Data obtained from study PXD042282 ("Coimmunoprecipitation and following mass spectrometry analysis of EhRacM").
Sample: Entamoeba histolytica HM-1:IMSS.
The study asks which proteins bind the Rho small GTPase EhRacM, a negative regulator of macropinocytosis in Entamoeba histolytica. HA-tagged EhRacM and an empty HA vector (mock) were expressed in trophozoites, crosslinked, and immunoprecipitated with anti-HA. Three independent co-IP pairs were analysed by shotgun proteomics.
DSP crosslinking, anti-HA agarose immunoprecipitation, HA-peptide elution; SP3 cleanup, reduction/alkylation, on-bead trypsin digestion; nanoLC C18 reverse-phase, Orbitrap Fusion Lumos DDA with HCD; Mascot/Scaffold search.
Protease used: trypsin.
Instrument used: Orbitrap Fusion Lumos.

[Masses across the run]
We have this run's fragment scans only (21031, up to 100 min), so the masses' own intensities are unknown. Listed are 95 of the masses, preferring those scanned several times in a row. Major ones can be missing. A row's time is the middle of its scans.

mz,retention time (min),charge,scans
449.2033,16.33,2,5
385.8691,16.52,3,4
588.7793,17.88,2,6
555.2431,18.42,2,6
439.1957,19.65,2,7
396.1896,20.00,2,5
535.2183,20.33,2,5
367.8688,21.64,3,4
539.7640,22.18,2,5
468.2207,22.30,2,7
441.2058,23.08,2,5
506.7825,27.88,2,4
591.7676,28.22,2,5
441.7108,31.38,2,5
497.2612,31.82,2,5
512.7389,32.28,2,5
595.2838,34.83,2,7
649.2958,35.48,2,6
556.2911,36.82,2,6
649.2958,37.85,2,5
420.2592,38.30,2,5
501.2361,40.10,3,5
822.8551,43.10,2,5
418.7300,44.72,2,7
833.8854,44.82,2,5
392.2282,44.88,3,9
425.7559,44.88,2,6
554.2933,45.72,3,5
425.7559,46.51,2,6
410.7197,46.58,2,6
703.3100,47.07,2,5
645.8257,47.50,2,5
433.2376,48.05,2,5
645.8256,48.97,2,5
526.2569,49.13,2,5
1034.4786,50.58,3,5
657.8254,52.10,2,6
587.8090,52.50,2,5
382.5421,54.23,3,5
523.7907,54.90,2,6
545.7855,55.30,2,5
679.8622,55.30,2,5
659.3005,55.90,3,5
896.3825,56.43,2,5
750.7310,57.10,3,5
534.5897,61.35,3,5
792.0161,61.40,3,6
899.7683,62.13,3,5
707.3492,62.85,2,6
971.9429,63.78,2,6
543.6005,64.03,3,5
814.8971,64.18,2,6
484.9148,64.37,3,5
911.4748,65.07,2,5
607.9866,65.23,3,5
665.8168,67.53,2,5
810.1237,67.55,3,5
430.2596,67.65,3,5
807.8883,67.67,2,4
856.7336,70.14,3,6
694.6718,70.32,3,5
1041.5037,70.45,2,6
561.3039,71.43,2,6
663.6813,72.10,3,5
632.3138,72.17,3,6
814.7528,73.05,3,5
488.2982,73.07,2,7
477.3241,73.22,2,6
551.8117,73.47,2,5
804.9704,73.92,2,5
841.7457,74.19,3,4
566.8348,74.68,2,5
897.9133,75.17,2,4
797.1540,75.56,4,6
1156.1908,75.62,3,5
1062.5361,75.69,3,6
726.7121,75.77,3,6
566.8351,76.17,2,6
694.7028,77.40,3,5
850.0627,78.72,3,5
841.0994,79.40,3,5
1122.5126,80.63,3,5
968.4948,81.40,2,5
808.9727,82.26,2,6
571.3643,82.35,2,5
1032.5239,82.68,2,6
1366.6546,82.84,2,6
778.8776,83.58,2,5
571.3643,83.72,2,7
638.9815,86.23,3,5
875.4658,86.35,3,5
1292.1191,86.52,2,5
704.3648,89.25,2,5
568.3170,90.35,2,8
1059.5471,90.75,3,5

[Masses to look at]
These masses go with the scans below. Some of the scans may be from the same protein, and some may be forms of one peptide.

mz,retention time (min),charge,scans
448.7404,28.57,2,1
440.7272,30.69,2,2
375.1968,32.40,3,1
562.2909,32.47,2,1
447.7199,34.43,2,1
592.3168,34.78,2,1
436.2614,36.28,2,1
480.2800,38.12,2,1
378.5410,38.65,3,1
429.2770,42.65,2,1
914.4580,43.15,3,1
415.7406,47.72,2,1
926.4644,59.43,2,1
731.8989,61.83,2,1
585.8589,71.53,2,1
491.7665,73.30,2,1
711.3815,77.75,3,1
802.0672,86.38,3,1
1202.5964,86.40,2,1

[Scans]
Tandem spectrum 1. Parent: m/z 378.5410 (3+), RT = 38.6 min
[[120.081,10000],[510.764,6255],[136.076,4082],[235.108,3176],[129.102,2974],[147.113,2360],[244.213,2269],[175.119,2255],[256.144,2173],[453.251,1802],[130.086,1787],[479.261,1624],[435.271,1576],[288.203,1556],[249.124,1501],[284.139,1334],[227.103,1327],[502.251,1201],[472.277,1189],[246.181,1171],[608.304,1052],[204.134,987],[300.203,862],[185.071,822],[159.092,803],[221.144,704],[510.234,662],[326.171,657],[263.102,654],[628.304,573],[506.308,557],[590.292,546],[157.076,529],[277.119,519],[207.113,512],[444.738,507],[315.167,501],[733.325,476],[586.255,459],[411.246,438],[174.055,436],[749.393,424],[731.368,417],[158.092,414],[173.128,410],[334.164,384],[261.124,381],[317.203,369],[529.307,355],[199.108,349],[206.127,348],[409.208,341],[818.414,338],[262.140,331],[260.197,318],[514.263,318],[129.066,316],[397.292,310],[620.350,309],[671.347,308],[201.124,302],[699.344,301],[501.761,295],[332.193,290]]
Peak labels: imm(F) (120.081), y1-17 (158.092), y1 (175.119), a2 (201.124), b4-17^2 (249.124), y2 (288.203), y3 (435.271), y7-17^2 (444.738), y7^2 (453.251), y8-18^2 (501.761), y8-17^2 (502.251), y4 (506.308), y8^2 (510.764), b4 (514.263), y5 (620.350), b5 (628.304), a6 (671.347), b6 (699.344), y6 (749.393)
Hits:
* IDRENAFIR (confidence 99%)

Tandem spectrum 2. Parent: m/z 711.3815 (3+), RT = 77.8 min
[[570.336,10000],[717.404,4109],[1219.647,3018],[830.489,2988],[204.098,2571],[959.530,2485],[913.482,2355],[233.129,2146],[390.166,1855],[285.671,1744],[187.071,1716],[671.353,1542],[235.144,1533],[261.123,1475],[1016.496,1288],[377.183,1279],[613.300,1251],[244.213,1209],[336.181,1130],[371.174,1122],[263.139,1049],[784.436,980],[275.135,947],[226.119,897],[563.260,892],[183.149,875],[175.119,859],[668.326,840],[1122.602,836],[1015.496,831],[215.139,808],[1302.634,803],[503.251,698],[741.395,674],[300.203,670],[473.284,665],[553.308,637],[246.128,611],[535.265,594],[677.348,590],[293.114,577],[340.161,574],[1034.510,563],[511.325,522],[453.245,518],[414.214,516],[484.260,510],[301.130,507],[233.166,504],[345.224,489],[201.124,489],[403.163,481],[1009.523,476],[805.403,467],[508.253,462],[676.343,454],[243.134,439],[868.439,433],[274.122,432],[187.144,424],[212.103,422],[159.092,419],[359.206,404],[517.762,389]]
Peak labels: y1 (175.119), internal-IE-28 (215.139), internal-PQ (226.119), internal-PY-28 (233.129), internal-IE (243.134), internal-IC(cam)-28 (246.128), internal-PY (261.123), internal-IC(cam) (274.122), y5^2 (285.671), internal-YE (293.114), b6^2 (336.181), y3 (345.224), y6^2 (359.206), internal-PIC(cam) (371.174), internal-EPY (390.166), internal-C(cam)IE (403.163), y4 (473.284), internal-PIC(cam)I (484.260), internal-IEPY (503.251), b5 (511.325), y5-17 (553.308), y5 (570.336), internal-PIC(cam)IE (613.300), b6 (671.353), y6 (717.404), b7 (784.436), y7 (830.489), b8 (913.482), y8 (959.530), y9 (1122.602), y10 (1219.647), b11 (1302.634)
Hits:
* TAKPIC(cam)IEPYELFPQLGR (confidence 99%)

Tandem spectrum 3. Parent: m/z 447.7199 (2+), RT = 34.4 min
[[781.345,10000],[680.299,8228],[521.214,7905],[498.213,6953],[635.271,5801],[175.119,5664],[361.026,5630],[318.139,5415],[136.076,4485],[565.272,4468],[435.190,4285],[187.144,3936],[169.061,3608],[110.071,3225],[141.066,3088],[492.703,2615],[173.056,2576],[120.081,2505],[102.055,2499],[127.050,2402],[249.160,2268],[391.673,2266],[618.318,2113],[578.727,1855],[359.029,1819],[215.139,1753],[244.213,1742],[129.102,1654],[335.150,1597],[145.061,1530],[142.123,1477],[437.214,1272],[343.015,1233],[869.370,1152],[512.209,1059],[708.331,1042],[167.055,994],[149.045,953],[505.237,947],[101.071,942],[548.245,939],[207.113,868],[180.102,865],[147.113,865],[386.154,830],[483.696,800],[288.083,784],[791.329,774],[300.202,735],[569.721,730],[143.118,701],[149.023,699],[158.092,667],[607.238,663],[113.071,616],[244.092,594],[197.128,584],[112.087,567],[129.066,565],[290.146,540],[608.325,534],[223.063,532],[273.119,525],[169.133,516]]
Peak labels: imm(Q) (101.071), imm(R-17) (112.087), imm(F) (120.081), y1-17 (158.092), y1 (175.119), a2 (187.144), b2-18 (197.128), b2 (215.139), y2-17 (273.119), y2 (290.146), y3 (437.214), y4-17 (548.245), y4 (565.272), y5 (680.299), y6 (781.345)
Hits:
* ITDQFDR (confidence 99%)

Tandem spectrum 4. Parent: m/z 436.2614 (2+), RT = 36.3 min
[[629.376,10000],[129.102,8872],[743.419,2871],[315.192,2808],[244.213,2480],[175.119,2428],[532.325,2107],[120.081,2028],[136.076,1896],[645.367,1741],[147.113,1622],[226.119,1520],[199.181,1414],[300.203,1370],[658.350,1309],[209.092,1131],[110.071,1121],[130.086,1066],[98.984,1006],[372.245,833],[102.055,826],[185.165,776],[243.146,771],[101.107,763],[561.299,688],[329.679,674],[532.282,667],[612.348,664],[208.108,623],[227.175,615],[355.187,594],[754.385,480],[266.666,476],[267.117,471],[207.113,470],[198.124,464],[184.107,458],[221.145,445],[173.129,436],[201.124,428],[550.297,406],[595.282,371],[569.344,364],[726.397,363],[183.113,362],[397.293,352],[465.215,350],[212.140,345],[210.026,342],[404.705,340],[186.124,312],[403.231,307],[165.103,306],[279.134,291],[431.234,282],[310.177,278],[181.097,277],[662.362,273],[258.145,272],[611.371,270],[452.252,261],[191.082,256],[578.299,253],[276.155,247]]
Peak labels: a1 (101.107), imm(F) (120.081), y1 (175.119), b2-17 (226.119), b2 (243.146), y4^2 (266.666), y5^2 (315.192), y4 (532.325), y5-17 (612.348), y5 (629.376), y6-17 (726.397), y6 (743.419)
Hits:
* KNPPFLR (confidence 95%)

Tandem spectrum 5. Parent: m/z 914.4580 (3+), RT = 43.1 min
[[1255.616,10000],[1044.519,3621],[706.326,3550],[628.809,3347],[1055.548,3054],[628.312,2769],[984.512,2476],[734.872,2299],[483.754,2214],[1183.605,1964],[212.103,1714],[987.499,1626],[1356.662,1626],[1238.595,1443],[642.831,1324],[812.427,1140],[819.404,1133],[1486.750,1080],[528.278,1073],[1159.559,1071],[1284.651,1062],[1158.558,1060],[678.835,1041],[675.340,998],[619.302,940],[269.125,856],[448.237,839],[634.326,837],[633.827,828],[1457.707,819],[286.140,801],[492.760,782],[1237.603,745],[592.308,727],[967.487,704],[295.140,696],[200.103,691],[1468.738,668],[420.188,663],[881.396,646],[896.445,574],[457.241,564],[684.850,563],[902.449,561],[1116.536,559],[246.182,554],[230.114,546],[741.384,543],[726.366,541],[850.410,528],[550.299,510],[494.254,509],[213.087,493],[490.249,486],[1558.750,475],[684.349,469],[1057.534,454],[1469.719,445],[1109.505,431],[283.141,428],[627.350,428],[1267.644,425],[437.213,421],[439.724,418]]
Peak labels: internal-AQ (200.103), internal-PN (212.103), internal-QT (230.114), y2 (246.182), internal-PNG (269.125), y8-17^2 (437.213), b8-18^2 (448.237), b8^2 (457.241), b9-18^2 (483.754), y4 (490.249), b9^2 (492.760), y9^2 (494.254), b10^2 (528.278), internal-PNGPAI (550.299), b11^2 (592.308), b5 (627.350), y12^2 (628.312), y12^2 iso1 (628.809), b12-18^2 (633.827), b12-18^2 iso1 (634.326), b12^2 (642.831), y13^2 (678.835), b13-18^2 (684.349), b13-18^2 iso1 (684.850), y6 (706.326), b14-18^2 (734.872), b6 (741.384), b7 (812.427), y7 (819.404), b8-17 (896.445), b9-17 (967.487), b9 (984.512), y9 (987.499), y10 (1044.519), b10 (1055.548), y11 (1158.558), y11 iso1 (1159.559), b11 (1183.605), y12-18 (1237.603), y12-17 (1238.595), y12 (1255.616), b12 (1284.651), y13 (1356.662), y14 (1457.707), b14-18 (1468.738), b14-17 (1469.719), b14 (1486.750), y15 (1558.750)
Hits:
* KLEQQNATAAQTTTPNGPAISEDEVK (confidence 99%)

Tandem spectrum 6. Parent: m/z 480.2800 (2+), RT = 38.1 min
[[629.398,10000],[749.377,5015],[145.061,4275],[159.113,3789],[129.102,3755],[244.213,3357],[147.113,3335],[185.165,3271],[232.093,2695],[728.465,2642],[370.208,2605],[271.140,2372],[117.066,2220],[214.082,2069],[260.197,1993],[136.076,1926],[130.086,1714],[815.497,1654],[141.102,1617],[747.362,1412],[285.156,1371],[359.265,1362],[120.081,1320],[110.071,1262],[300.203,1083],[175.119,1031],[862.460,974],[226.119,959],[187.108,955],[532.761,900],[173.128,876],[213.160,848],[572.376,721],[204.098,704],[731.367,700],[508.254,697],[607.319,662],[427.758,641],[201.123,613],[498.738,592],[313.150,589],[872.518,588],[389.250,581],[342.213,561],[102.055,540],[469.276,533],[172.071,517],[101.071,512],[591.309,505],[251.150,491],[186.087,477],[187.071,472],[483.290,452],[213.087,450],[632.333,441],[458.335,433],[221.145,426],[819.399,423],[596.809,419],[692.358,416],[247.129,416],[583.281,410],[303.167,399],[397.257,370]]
Peak labels: a2 (117.066), y1-18 (129.102), y1-17 (130.086), b2 (145.061), y1 (147.113), internal-SV-28 (159.113), internal-GN (172.071), internal-SV (187.108), a3 (204.098), b3-18 (214.082), b3 (232.093), y2 (260.197), internal-VGN (271.140), b4-18 (313.150), y3 (359.265), internal-VGNV (370.208), y9-18^2 (427.758), y4 (458.335), y5 (572.376), b7-18 (583.281), y6 (629.398), y7 (728.465), y8 (815.497), y9 (872.518)
Hits:
* SGSVGNVVIK (confidence 99%)
Probable second peptide in the scan: VLGTSDTLR [z=2] - y1 (175.119), b2 (213.160), y3 (389.250), y5 (591.309), y6 (692.358), y7 (749.377), y8 (862.460)

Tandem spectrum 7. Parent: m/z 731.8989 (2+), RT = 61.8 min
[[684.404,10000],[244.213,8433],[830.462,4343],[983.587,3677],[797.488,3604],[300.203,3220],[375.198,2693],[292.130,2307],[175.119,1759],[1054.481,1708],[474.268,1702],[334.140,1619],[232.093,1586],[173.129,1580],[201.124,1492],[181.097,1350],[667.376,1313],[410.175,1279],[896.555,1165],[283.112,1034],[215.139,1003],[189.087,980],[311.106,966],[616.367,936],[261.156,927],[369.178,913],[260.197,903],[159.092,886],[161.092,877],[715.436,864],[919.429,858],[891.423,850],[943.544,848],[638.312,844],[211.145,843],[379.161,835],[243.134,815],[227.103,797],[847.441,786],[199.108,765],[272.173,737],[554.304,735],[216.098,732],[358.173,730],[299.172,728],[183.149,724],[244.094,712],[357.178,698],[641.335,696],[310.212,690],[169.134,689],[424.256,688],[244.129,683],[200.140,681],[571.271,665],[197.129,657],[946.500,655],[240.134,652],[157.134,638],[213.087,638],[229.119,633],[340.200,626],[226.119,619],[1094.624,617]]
Peak labels: a2 (161.092), b2 (189.087), y2-17 (244.129), y2 (261.156), internal-VIP (310.212), b3-18 (334.140), y3-17 (358.173), y3 (375.198), internal-SYQ (379.161), internal-PLVN (424.256), y4 (474.268), y6-17 (667.376), y6 (684.404), y7 (797.488), y8 (896.555), y9 (983.587), y10-17 (1094.624)
Hits:
* TSYQSVIPLVNNK (confidence 99%)

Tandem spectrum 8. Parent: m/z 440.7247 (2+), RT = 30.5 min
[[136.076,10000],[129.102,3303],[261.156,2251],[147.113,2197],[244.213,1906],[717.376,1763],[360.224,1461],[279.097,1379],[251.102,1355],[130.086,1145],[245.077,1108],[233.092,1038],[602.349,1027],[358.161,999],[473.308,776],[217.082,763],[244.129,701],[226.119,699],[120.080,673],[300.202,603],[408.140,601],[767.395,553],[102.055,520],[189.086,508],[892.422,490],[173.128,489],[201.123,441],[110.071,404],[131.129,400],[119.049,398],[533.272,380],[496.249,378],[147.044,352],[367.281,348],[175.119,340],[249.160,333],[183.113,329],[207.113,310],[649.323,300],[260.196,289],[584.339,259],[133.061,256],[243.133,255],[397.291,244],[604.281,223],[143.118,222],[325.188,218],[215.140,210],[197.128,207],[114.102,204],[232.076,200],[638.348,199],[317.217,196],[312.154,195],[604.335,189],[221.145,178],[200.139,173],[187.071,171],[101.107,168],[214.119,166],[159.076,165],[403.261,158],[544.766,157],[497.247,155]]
Peak labels: imm(K) (101.107), imm(E) (102.055), y1-18 (129.102), y1-17 (130.086), imm(Y) (136.076), y1 (147.113), internal-VN (214.119), internal-EI-28 (215.140), internal-DE-28 (217.082), internal-EI (243.133), y2-17 (244.129), internal-DE (245.077), a2 (251.102), y2 (261.156), b2 (279.097), internal-DEI (358.161), y3 (360.224), b3 (408.140), y4 (473.308), y5-18 (584.339), y5 (602.349), y6 (717.376)
Hits:
* YDEIVNK (confidence 98%)

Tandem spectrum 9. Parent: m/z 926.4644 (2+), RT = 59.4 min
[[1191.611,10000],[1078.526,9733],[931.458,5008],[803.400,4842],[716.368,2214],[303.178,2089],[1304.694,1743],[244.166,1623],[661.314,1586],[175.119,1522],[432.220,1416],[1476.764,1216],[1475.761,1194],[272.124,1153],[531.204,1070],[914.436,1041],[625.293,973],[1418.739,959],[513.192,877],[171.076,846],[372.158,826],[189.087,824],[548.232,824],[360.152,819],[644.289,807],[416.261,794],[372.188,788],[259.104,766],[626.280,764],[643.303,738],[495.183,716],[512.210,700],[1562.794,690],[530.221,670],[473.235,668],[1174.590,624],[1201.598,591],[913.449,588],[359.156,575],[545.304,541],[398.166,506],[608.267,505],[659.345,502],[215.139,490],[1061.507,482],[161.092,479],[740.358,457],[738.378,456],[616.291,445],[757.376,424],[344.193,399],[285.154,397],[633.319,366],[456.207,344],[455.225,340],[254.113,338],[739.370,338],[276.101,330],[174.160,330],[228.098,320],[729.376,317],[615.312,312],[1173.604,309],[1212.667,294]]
Peak labels: a2 (161.092), b2-18 (171.076), y1 (175.119), b2 (189.087), internal-SGN (259.104), b3-18 (272.124), internal-GNI (285.154), y2 (303.178), b4-18 (359.156), internal-TSGN (360.152), internal-SGNI (372.188), y3 (432.220), b6-18 (530.221), b6-17 (531.204), y4 (545.304), b6 (548.232), a7 (633.319), b7-18 (643.303), b7-17 (644.289), y5 (659.345), b7 (661.314), y6 (716.368), y13-18^2 (729.376), y13^2 (738.378), b8-17 (757.376), y7 (803.400), y8-18 (913.449), y8-17 (914.436), y8 (931.458), y9-17 (1061.507), y9 (1078.526), y10-18 (1173.604), y10-17 (1174.590), y10 (1191.611), y11 (1304.694), y12 (1418.739), y13 (1475.761), y13 iso1 (1476.764), y14 (1562.794)
Hits:
* STTSGNILFQSGNIEQR (confidence 99%)

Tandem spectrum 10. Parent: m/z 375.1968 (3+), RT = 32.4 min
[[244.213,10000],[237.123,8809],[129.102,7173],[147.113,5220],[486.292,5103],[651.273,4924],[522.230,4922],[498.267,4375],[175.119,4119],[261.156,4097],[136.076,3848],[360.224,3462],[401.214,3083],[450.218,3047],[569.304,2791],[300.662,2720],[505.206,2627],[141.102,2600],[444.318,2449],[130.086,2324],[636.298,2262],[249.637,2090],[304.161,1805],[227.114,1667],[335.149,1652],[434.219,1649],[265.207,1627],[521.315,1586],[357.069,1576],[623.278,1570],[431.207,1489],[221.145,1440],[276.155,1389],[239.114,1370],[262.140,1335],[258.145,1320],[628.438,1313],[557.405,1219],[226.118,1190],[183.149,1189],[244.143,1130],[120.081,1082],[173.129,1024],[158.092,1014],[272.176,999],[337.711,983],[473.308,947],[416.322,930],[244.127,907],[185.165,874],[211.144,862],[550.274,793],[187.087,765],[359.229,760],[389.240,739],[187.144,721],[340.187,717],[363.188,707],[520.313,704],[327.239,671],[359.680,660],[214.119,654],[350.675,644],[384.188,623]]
Relative to scan 8, the neutral mass is about 243.13 Da heavier. The peaks in common include that scan's y1, y2, y3 and y4. Shifted by that mass: scan 8's b2 to 522.230 (b4 here), b3 to 651.273 (b5 here).
Peak labels: y1-18 (129.102), y1-17 (130.086), imm(Y) (136.076), y1 (147.113), b2-17 (227.114), y2-17 (244.127), b2 (244.143), y2 (261.156), y3 (360.224), y4 (473.308), b4-17 (505.206), b4 (522.230), a5 (623.278), b5 (651.273)
Hits:
* SRYDEIVNK (confidence 99%)

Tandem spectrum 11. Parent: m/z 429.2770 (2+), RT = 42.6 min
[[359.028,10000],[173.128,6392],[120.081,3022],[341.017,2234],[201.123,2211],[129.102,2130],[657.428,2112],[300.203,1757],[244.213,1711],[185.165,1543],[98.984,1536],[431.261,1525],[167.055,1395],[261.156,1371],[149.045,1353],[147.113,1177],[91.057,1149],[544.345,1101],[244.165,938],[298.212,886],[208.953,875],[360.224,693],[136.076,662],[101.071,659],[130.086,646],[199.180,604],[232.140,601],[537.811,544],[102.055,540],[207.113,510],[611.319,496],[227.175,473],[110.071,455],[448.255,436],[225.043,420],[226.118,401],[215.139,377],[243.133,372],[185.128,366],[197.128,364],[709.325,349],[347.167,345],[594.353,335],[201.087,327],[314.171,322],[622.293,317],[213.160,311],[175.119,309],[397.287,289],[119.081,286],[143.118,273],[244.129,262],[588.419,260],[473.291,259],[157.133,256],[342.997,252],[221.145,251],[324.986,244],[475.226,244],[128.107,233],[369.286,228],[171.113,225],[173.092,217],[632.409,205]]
Peak labels: y1-18 (129.102), y1-17 (130.086), y1 (147.113), a2 (173.128), b2 (201.123), y2-17 (244.129), y2 (261.156), internal-IIA (298.212), y3 (360.224), y4 (431.261), y5 (544.345), y6 (657.428)
Hits:
* TVIIAVNK (confidence 99%)

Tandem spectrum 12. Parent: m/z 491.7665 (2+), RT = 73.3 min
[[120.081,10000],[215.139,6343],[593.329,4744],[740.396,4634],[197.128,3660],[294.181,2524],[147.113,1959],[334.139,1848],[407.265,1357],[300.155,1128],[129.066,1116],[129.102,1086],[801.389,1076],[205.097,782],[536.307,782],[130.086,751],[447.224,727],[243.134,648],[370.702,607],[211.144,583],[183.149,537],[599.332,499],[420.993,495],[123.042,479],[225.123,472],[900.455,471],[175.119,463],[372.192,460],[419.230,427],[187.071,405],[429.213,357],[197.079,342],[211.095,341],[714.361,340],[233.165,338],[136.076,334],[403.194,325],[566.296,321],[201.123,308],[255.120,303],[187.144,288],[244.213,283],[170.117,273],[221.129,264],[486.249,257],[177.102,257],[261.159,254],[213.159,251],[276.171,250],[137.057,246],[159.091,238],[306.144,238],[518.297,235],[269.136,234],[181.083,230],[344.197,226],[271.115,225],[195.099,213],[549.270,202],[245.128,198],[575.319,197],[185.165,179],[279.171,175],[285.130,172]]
Peak labels: imm(F) (120.081), y1-18 (129.102), y1-17 (130.086), y1 (147.113), internal-FG-28 (177.102), internal-GE (187.071), internal-FG (205.097), a2 (215.139), b2-18 (225.123), internal-IF-28 (233.165), b2 (243.134), internal-IF (261.159), y2-18 (276.171), y2 (294.181), internal-GEL (300.155), internal-FGE (334.139), y6^2 (370.702), b3-18 (372.192), y3 (407.265), a4 (419.230), b4-18 (429.213), b4 (447.224), y4-18 (518.297), y4 (536.307), y5-18 (575.319), y5 (593.329), y6 (740.396)
Hits:
* EIFGELFK (confidence 99%)

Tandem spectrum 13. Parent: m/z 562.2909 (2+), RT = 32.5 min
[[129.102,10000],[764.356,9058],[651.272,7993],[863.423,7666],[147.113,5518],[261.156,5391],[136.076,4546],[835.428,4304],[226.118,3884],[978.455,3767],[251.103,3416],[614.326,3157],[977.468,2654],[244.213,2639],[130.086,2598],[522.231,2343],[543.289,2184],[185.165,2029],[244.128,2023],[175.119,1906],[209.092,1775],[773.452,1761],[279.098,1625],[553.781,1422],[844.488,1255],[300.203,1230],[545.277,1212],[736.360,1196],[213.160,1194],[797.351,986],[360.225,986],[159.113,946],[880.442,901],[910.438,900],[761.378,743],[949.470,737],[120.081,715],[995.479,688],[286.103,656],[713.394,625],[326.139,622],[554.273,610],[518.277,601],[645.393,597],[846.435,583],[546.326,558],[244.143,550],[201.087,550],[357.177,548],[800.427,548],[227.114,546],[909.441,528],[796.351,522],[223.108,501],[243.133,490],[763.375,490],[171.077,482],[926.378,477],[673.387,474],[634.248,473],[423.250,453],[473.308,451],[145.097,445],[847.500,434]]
Same neutral mass as scan 10, at another charge and at about the same time. The peaks in common include scan 10's b2, b4, b5, y1, y2, y3 and y4.
Peak labels: y1-18 (129.102), y1-17 (130.086), imm(Y) (136.076), y1 (147.113), internal-IV-28 (185.165), internal-IV (213.160), b2-17 (227.114), internal-EI (243.133), y2-17 (244.128), b2 (244.143), internal-YD-28 (251.103), y2 (261.156), internal-YD (279.098), b5^2 (326.139), y3 (360.225), y4 (473.308), b4 (522.231), p-17^2 (553.781), b5-17 (634.248), b5 (651.272), a6 (736.360), b6 (764.356), a7 (835.428), b7 (863.423), y7 (880.442), a8 (949.470), b8 (977.468)
Hits:
* SRYDEIVNK (confidence 99%)

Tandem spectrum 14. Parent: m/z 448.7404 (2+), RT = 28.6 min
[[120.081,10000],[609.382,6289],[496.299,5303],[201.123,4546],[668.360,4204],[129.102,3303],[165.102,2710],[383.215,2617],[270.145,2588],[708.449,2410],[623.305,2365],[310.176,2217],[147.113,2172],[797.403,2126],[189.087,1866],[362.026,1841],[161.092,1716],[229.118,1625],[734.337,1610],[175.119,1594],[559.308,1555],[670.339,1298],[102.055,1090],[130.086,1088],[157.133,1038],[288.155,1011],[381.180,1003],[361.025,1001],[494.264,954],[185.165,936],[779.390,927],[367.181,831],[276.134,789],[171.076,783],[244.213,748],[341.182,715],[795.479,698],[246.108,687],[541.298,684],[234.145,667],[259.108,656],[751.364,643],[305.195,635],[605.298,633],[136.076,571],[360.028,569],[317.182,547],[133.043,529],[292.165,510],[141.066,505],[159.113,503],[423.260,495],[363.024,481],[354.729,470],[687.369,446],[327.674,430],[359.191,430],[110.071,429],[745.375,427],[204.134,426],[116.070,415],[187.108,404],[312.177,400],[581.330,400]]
Peak labels: imm(E) (102.055), y1-18 (129.102), y1-17 (130.086), imm(Y) (136.076), y1 (147.113), a2 (201.123), b2 (229.118), internal-SGT (246.108), a3 (288.155), y2-18 (292.165), y2 (310.176), internal-SGTI (359.191), y3 (423.260), y5 (581.330), y6 (668.360), y7-18 (779.390), y7 (797.403)
Hits:
* VESGTIYK (confidence 99%)
Probable second peptide in the scan: FQEIM(ox)SK [z=2] - y2 (234.145), b2 (276.134), y3 (381.180), y4 (494.264), y5 (623.305), y6 (751.364)

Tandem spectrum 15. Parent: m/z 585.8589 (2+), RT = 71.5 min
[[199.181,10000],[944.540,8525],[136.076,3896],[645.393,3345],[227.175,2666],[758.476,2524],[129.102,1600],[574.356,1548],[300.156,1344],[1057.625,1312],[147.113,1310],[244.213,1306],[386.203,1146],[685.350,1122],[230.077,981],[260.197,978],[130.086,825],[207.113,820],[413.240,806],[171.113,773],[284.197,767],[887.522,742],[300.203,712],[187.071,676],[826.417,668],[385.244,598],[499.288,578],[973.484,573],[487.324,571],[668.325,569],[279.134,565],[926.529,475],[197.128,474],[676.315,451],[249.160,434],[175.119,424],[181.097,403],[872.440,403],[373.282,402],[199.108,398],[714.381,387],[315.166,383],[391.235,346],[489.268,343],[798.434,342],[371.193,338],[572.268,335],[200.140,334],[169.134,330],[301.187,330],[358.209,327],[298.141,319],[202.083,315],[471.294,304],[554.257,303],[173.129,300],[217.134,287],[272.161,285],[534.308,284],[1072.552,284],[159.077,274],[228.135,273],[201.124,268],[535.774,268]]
Peak labels: y1-18 (129.102), y1-17 (130.086), y1 (147.113), internal-AS (159.077), internal-LG (171.113), internal-GE (187.071), a2 (199.181), internal-NI-28 (200.140), internal-SN (202.083), b2 (227.175), internal-NI (228.135), y2 (260.197), internal-IAS (272.161), b3 (284.197), internal-LGE (300.156), internal-SNI (315.166), internal-GEIA (371.193), y3 (373.282), a4 (385.244), internal-IASN (386.203), b4 (413.240), y4 (487.324), y5 (574.356), y6 (645.393), y7 (758.476), b8 (798.434), y8 (887.522), y9-18 (926.529), y9 (944.540), y10 (1057.625)
Hits:
* LLGEIASNILK (confidence 99%)

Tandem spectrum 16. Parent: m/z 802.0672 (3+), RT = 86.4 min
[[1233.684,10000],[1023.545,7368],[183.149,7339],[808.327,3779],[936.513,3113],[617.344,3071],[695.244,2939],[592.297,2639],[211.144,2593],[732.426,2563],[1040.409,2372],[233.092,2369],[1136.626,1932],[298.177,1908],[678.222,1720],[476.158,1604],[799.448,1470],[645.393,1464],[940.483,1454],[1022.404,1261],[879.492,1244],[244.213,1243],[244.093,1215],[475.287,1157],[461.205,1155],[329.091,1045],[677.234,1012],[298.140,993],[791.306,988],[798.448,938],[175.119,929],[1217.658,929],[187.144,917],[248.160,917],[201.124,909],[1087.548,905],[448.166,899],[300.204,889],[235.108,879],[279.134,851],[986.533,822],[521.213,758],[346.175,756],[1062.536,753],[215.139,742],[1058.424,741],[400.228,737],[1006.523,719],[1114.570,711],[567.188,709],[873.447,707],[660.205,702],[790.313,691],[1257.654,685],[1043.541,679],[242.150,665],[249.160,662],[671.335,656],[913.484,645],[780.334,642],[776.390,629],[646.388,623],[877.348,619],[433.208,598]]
Peak labels: internal-IP-28 (183.149), internal-LT-28 (187.144), internal-SI (201.124), internal-IP (211.144), internal-LT (215.139), internal-FS (235.108), y2 (248.160), internal-SIP (298.177), b3-17 (329.091), y4 (475.287), b4-17 (476.158), y12^2 (617.344), y6 (645.393), b6-18 (677.234), b6-17 (678.222), b6 (695.244), y7 (732.426), a7 (780.334), b7-18 (790.313), b7-17 (791.306), b7 (808.327), y8 (879.492), y9 (936.513), y10-17 (1006.523), y10 (1023.545), b9-18 (1040.409), b9 (1058.424), y11 (1136.626), y12 (1233.684)
Hits:
* QC(cam)GFSDIYSIPISGFSGLNLTK (confidence 99%)

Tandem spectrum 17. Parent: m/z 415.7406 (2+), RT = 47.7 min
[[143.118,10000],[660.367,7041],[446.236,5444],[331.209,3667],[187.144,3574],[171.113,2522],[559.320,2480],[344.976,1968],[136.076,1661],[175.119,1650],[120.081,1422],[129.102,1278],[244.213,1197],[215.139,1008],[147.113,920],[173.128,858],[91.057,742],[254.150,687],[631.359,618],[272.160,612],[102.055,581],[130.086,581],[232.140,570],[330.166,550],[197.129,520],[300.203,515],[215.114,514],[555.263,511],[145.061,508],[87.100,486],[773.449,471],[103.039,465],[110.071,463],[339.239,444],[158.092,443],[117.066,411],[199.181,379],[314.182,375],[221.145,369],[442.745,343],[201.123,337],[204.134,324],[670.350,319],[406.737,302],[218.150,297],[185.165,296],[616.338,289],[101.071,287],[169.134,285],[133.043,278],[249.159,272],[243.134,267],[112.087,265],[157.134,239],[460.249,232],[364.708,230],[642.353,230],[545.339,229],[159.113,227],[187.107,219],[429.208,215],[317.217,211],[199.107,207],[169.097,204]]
Peak labels: imm(R-17) (112.087), a2 (143.118), y1-17 (158.092), b2 (171.113), y1 (175.119), internal-IT-28 (187.144), internal-IT-18 (197.129), y2-17 (215.114), internal-IT (215.139), y2 (232.140), b3-18 (254.150), b3 (272.160), y3-17 (314.182), internal-TID (330.166), y3 (331.209), p-18^2 (406.737), y4-17 (429.208), y4 (446.236), y5 (559.320), y6-18 (642.353), y6 (660.367), y7 (773.449)
Hits:
* GITIDVGR (confidence 99%)

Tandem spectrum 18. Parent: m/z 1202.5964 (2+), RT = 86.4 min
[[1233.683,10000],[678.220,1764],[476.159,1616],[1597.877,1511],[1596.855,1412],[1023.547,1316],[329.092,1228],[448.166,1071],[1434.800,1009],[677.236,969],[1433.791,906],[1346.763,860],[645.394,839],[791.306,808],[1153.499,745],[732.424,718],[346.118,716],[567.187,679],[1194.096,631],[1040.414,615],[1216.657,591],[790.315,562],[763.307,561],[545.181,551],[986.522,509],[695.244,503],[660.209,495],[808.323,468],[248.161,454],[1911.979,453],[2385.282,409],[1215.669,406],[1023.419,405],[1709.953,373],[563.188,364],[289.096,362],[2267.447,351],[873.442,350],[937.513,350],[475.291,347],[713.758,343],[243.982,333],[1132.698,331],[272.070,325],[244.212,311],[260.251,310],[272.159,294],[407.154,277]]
The same neutral mass as scan 16, in a different charge state and at about the same time. Recurring here: that scan's b6, b7, y2, y4, y6, y7, y10 and y12.
Peak labels: y2 (248.161), b2-17 (272.070), b2 (289.096), b3-17 (329.092), b3 (346.118), internal-GFSD (407.154), y4 (475.291), b4-17 (476.159), b5-17 (563.188), y6 (645.394), b6-18 (677.236), b6-17 (678.220), b6 (695.244), y7 (732.424), b7-18 (790.315), b7-17 (791.306), b7 (808.323), y10 (1023.547), b9-18 (1040.414), b10-18 (1153.499), p-17^2 (1194.096), y12-18 (1215.669), y12-17 (1216.657), y12 (1233.683), y13 (1346.763), y14 (1433.791), y14 iso1 (1434.800), y15 (1596.855), y16 (1709.953)
Hits:
* QC(cam)GFSDIYSIPISGFSGLNLTK (confidence 99%)

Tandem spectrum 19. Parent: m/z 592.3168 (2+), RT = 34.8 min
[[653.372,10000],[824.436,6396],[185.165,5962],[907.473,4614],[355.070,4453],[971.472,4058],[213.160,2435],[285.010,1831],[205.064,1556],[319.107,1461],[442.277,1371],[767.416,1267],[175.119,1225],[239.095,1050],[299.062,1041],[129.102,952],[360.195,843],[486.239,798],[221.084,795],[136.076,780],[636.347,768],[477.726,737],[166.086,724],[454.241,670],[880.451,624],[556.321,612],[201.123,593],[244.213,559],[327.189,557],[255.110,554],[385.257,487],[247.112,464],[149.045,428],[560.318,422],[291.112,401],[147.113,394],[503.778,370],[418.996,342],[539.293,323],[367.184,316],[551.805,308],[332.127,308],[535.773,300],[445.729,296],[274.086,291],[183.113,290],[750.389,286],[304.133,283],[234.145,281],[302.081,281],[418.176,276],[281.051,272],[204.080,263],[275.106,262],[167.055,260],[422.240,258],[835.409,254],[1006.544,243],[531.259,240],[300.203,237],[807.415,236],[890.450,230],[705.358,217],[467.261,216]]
Peak labels: y1 (175.119), a2 (185.165), internal-M(ox)G (205.064), b2 (213.160), internal-VM(ox) (247.112), internal-VM(ox)G (304.133), internal-M(ox)GN (319.107), y6^2 (327.189), b3 (360.195), y3 (385.257), internal-VM(ox)GN (418.176), y4 (442.277), y9-64^2 (454.241), b5-64 (467.261), y9-17^2 (477.726), y9^2 (486.239), y10-64^2 (503.778), b5 (531.259), y10^2 (535.773), y5-17 (539.293), y5 (556.321), p-64^2 (560.318), y6-17 (636.347), y6 (653.372), y7-17 (750.389), y7 (767.416), y8-17 (807.415), y8 (824.436), y9-64 (907.473), y9 (971.472), y10-64 (1006.544)
Hits:
* LVM(ox)GNPNGPIR (confidence 99%)

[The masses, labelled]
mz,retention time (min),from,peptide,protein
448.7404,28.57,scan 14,VESGTIYK,"Guanine nucleotide regulatory protein, putative (C4LYP7)"
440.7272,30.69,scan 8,YDEIVNK,"Guanine nucleotide regulatory protein, putative (C4LYP7)"
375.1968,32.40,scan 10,SRYDEIVNK,"Guanine nucleotide regulatory protein, putative (C4LYP7)"
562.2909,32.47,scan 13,SRYDEIVNK,"Guanine nucleotide regulatory protein, putative (C4LYP7)"
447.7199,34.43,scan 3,ITDQFDR,"Guanine nucleotide regulatory protein, putative (C4LYP7)"
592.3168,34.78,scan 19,LVM(ox)GNPNGPIR,"Guanine nucleotide regulatory protein, putative (C4LYP7)"
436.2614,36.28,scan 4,KNPPFLR,"Guanine nucleotide regulatory protein, putative (C4LYP7)"
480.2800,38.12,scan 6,SGSVGNVVIK,"Guanine nucleotide regulatory protein, putative (C4LYP7)"
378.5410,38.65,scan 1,IDRENAFIR,"Cleavage and polyadenylation specificity factor 73 kDa subunit, putative (C4M297)"
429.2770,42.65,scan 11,TVIIAVNK,"Guanine nucleotide regulatory protein, putative (C4LYP7)"
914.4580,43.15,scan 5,KLEQQNATAAQTTTPNGPAISEDEVK,"Guanine nucleotide regulatory protein, putative (C4LYP7)"
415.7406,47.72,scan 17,GITIDVGR,"Guanine nucleotide regulatory protein, putative (C4LYP7)"
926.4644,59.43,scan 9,STTSGNILFQSGNIEQR,"Guanine nucleotide regulatory protein, putative (C4LYP7)"
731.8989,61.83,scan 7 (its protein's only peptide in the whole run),TSYQSVIPLVNNK,Uncharacterized protein (C4M3K6) (rests on one peptide)
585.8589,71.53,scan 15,LLGEIASNILK,"Cleavage and polyadenylation specificity factor 73 kDa subunit, putative (C4M297)"
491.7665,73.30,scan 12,EIFGELFK,"Cleavage and polyadenylation specificity factor 73 kDa subunit, putative (C4M297)"
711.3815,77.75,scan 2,TAKPIC(cam)IEPYELFPQLGR,"Guanine nucleotide regulatory protein, putative (C4LYP7)"
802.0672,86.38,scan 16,QC(cam)GFSDIYSIPISGFSGLNLTK,"Guanine nucleotide regulatory protein, putative (C4LYP7)"
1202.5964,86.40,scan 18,QC(cam)GFSDIYSIPISGFSGLNLTK,"Guanine nucleotide regulatory protein, putative (C4LYP7)"

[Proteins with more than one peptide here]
- Scans 1, 12 and 15: 3 peptides of Cleavage and polyadenylation specificity factor 73 kDa subunit, putative (EHI_136170, C4M297). These scans cover residues 111-118, 223-231 and 469-479 of its 755 residues.
- Scans 2, 3, 4, 5, 6, 8, 9, 10, 11, 13, 14, 16, 17, 18 and 19: 13 peptides of Guanine nucleotide regulatory protein, putative (EHI_004230, C4LYP7). These scans cover residues 19-44, 75-91, 124-131, 201-208, 219-227, 234-255, 279-289, 309-316, 419-425 and 432-466 of its 488 residues.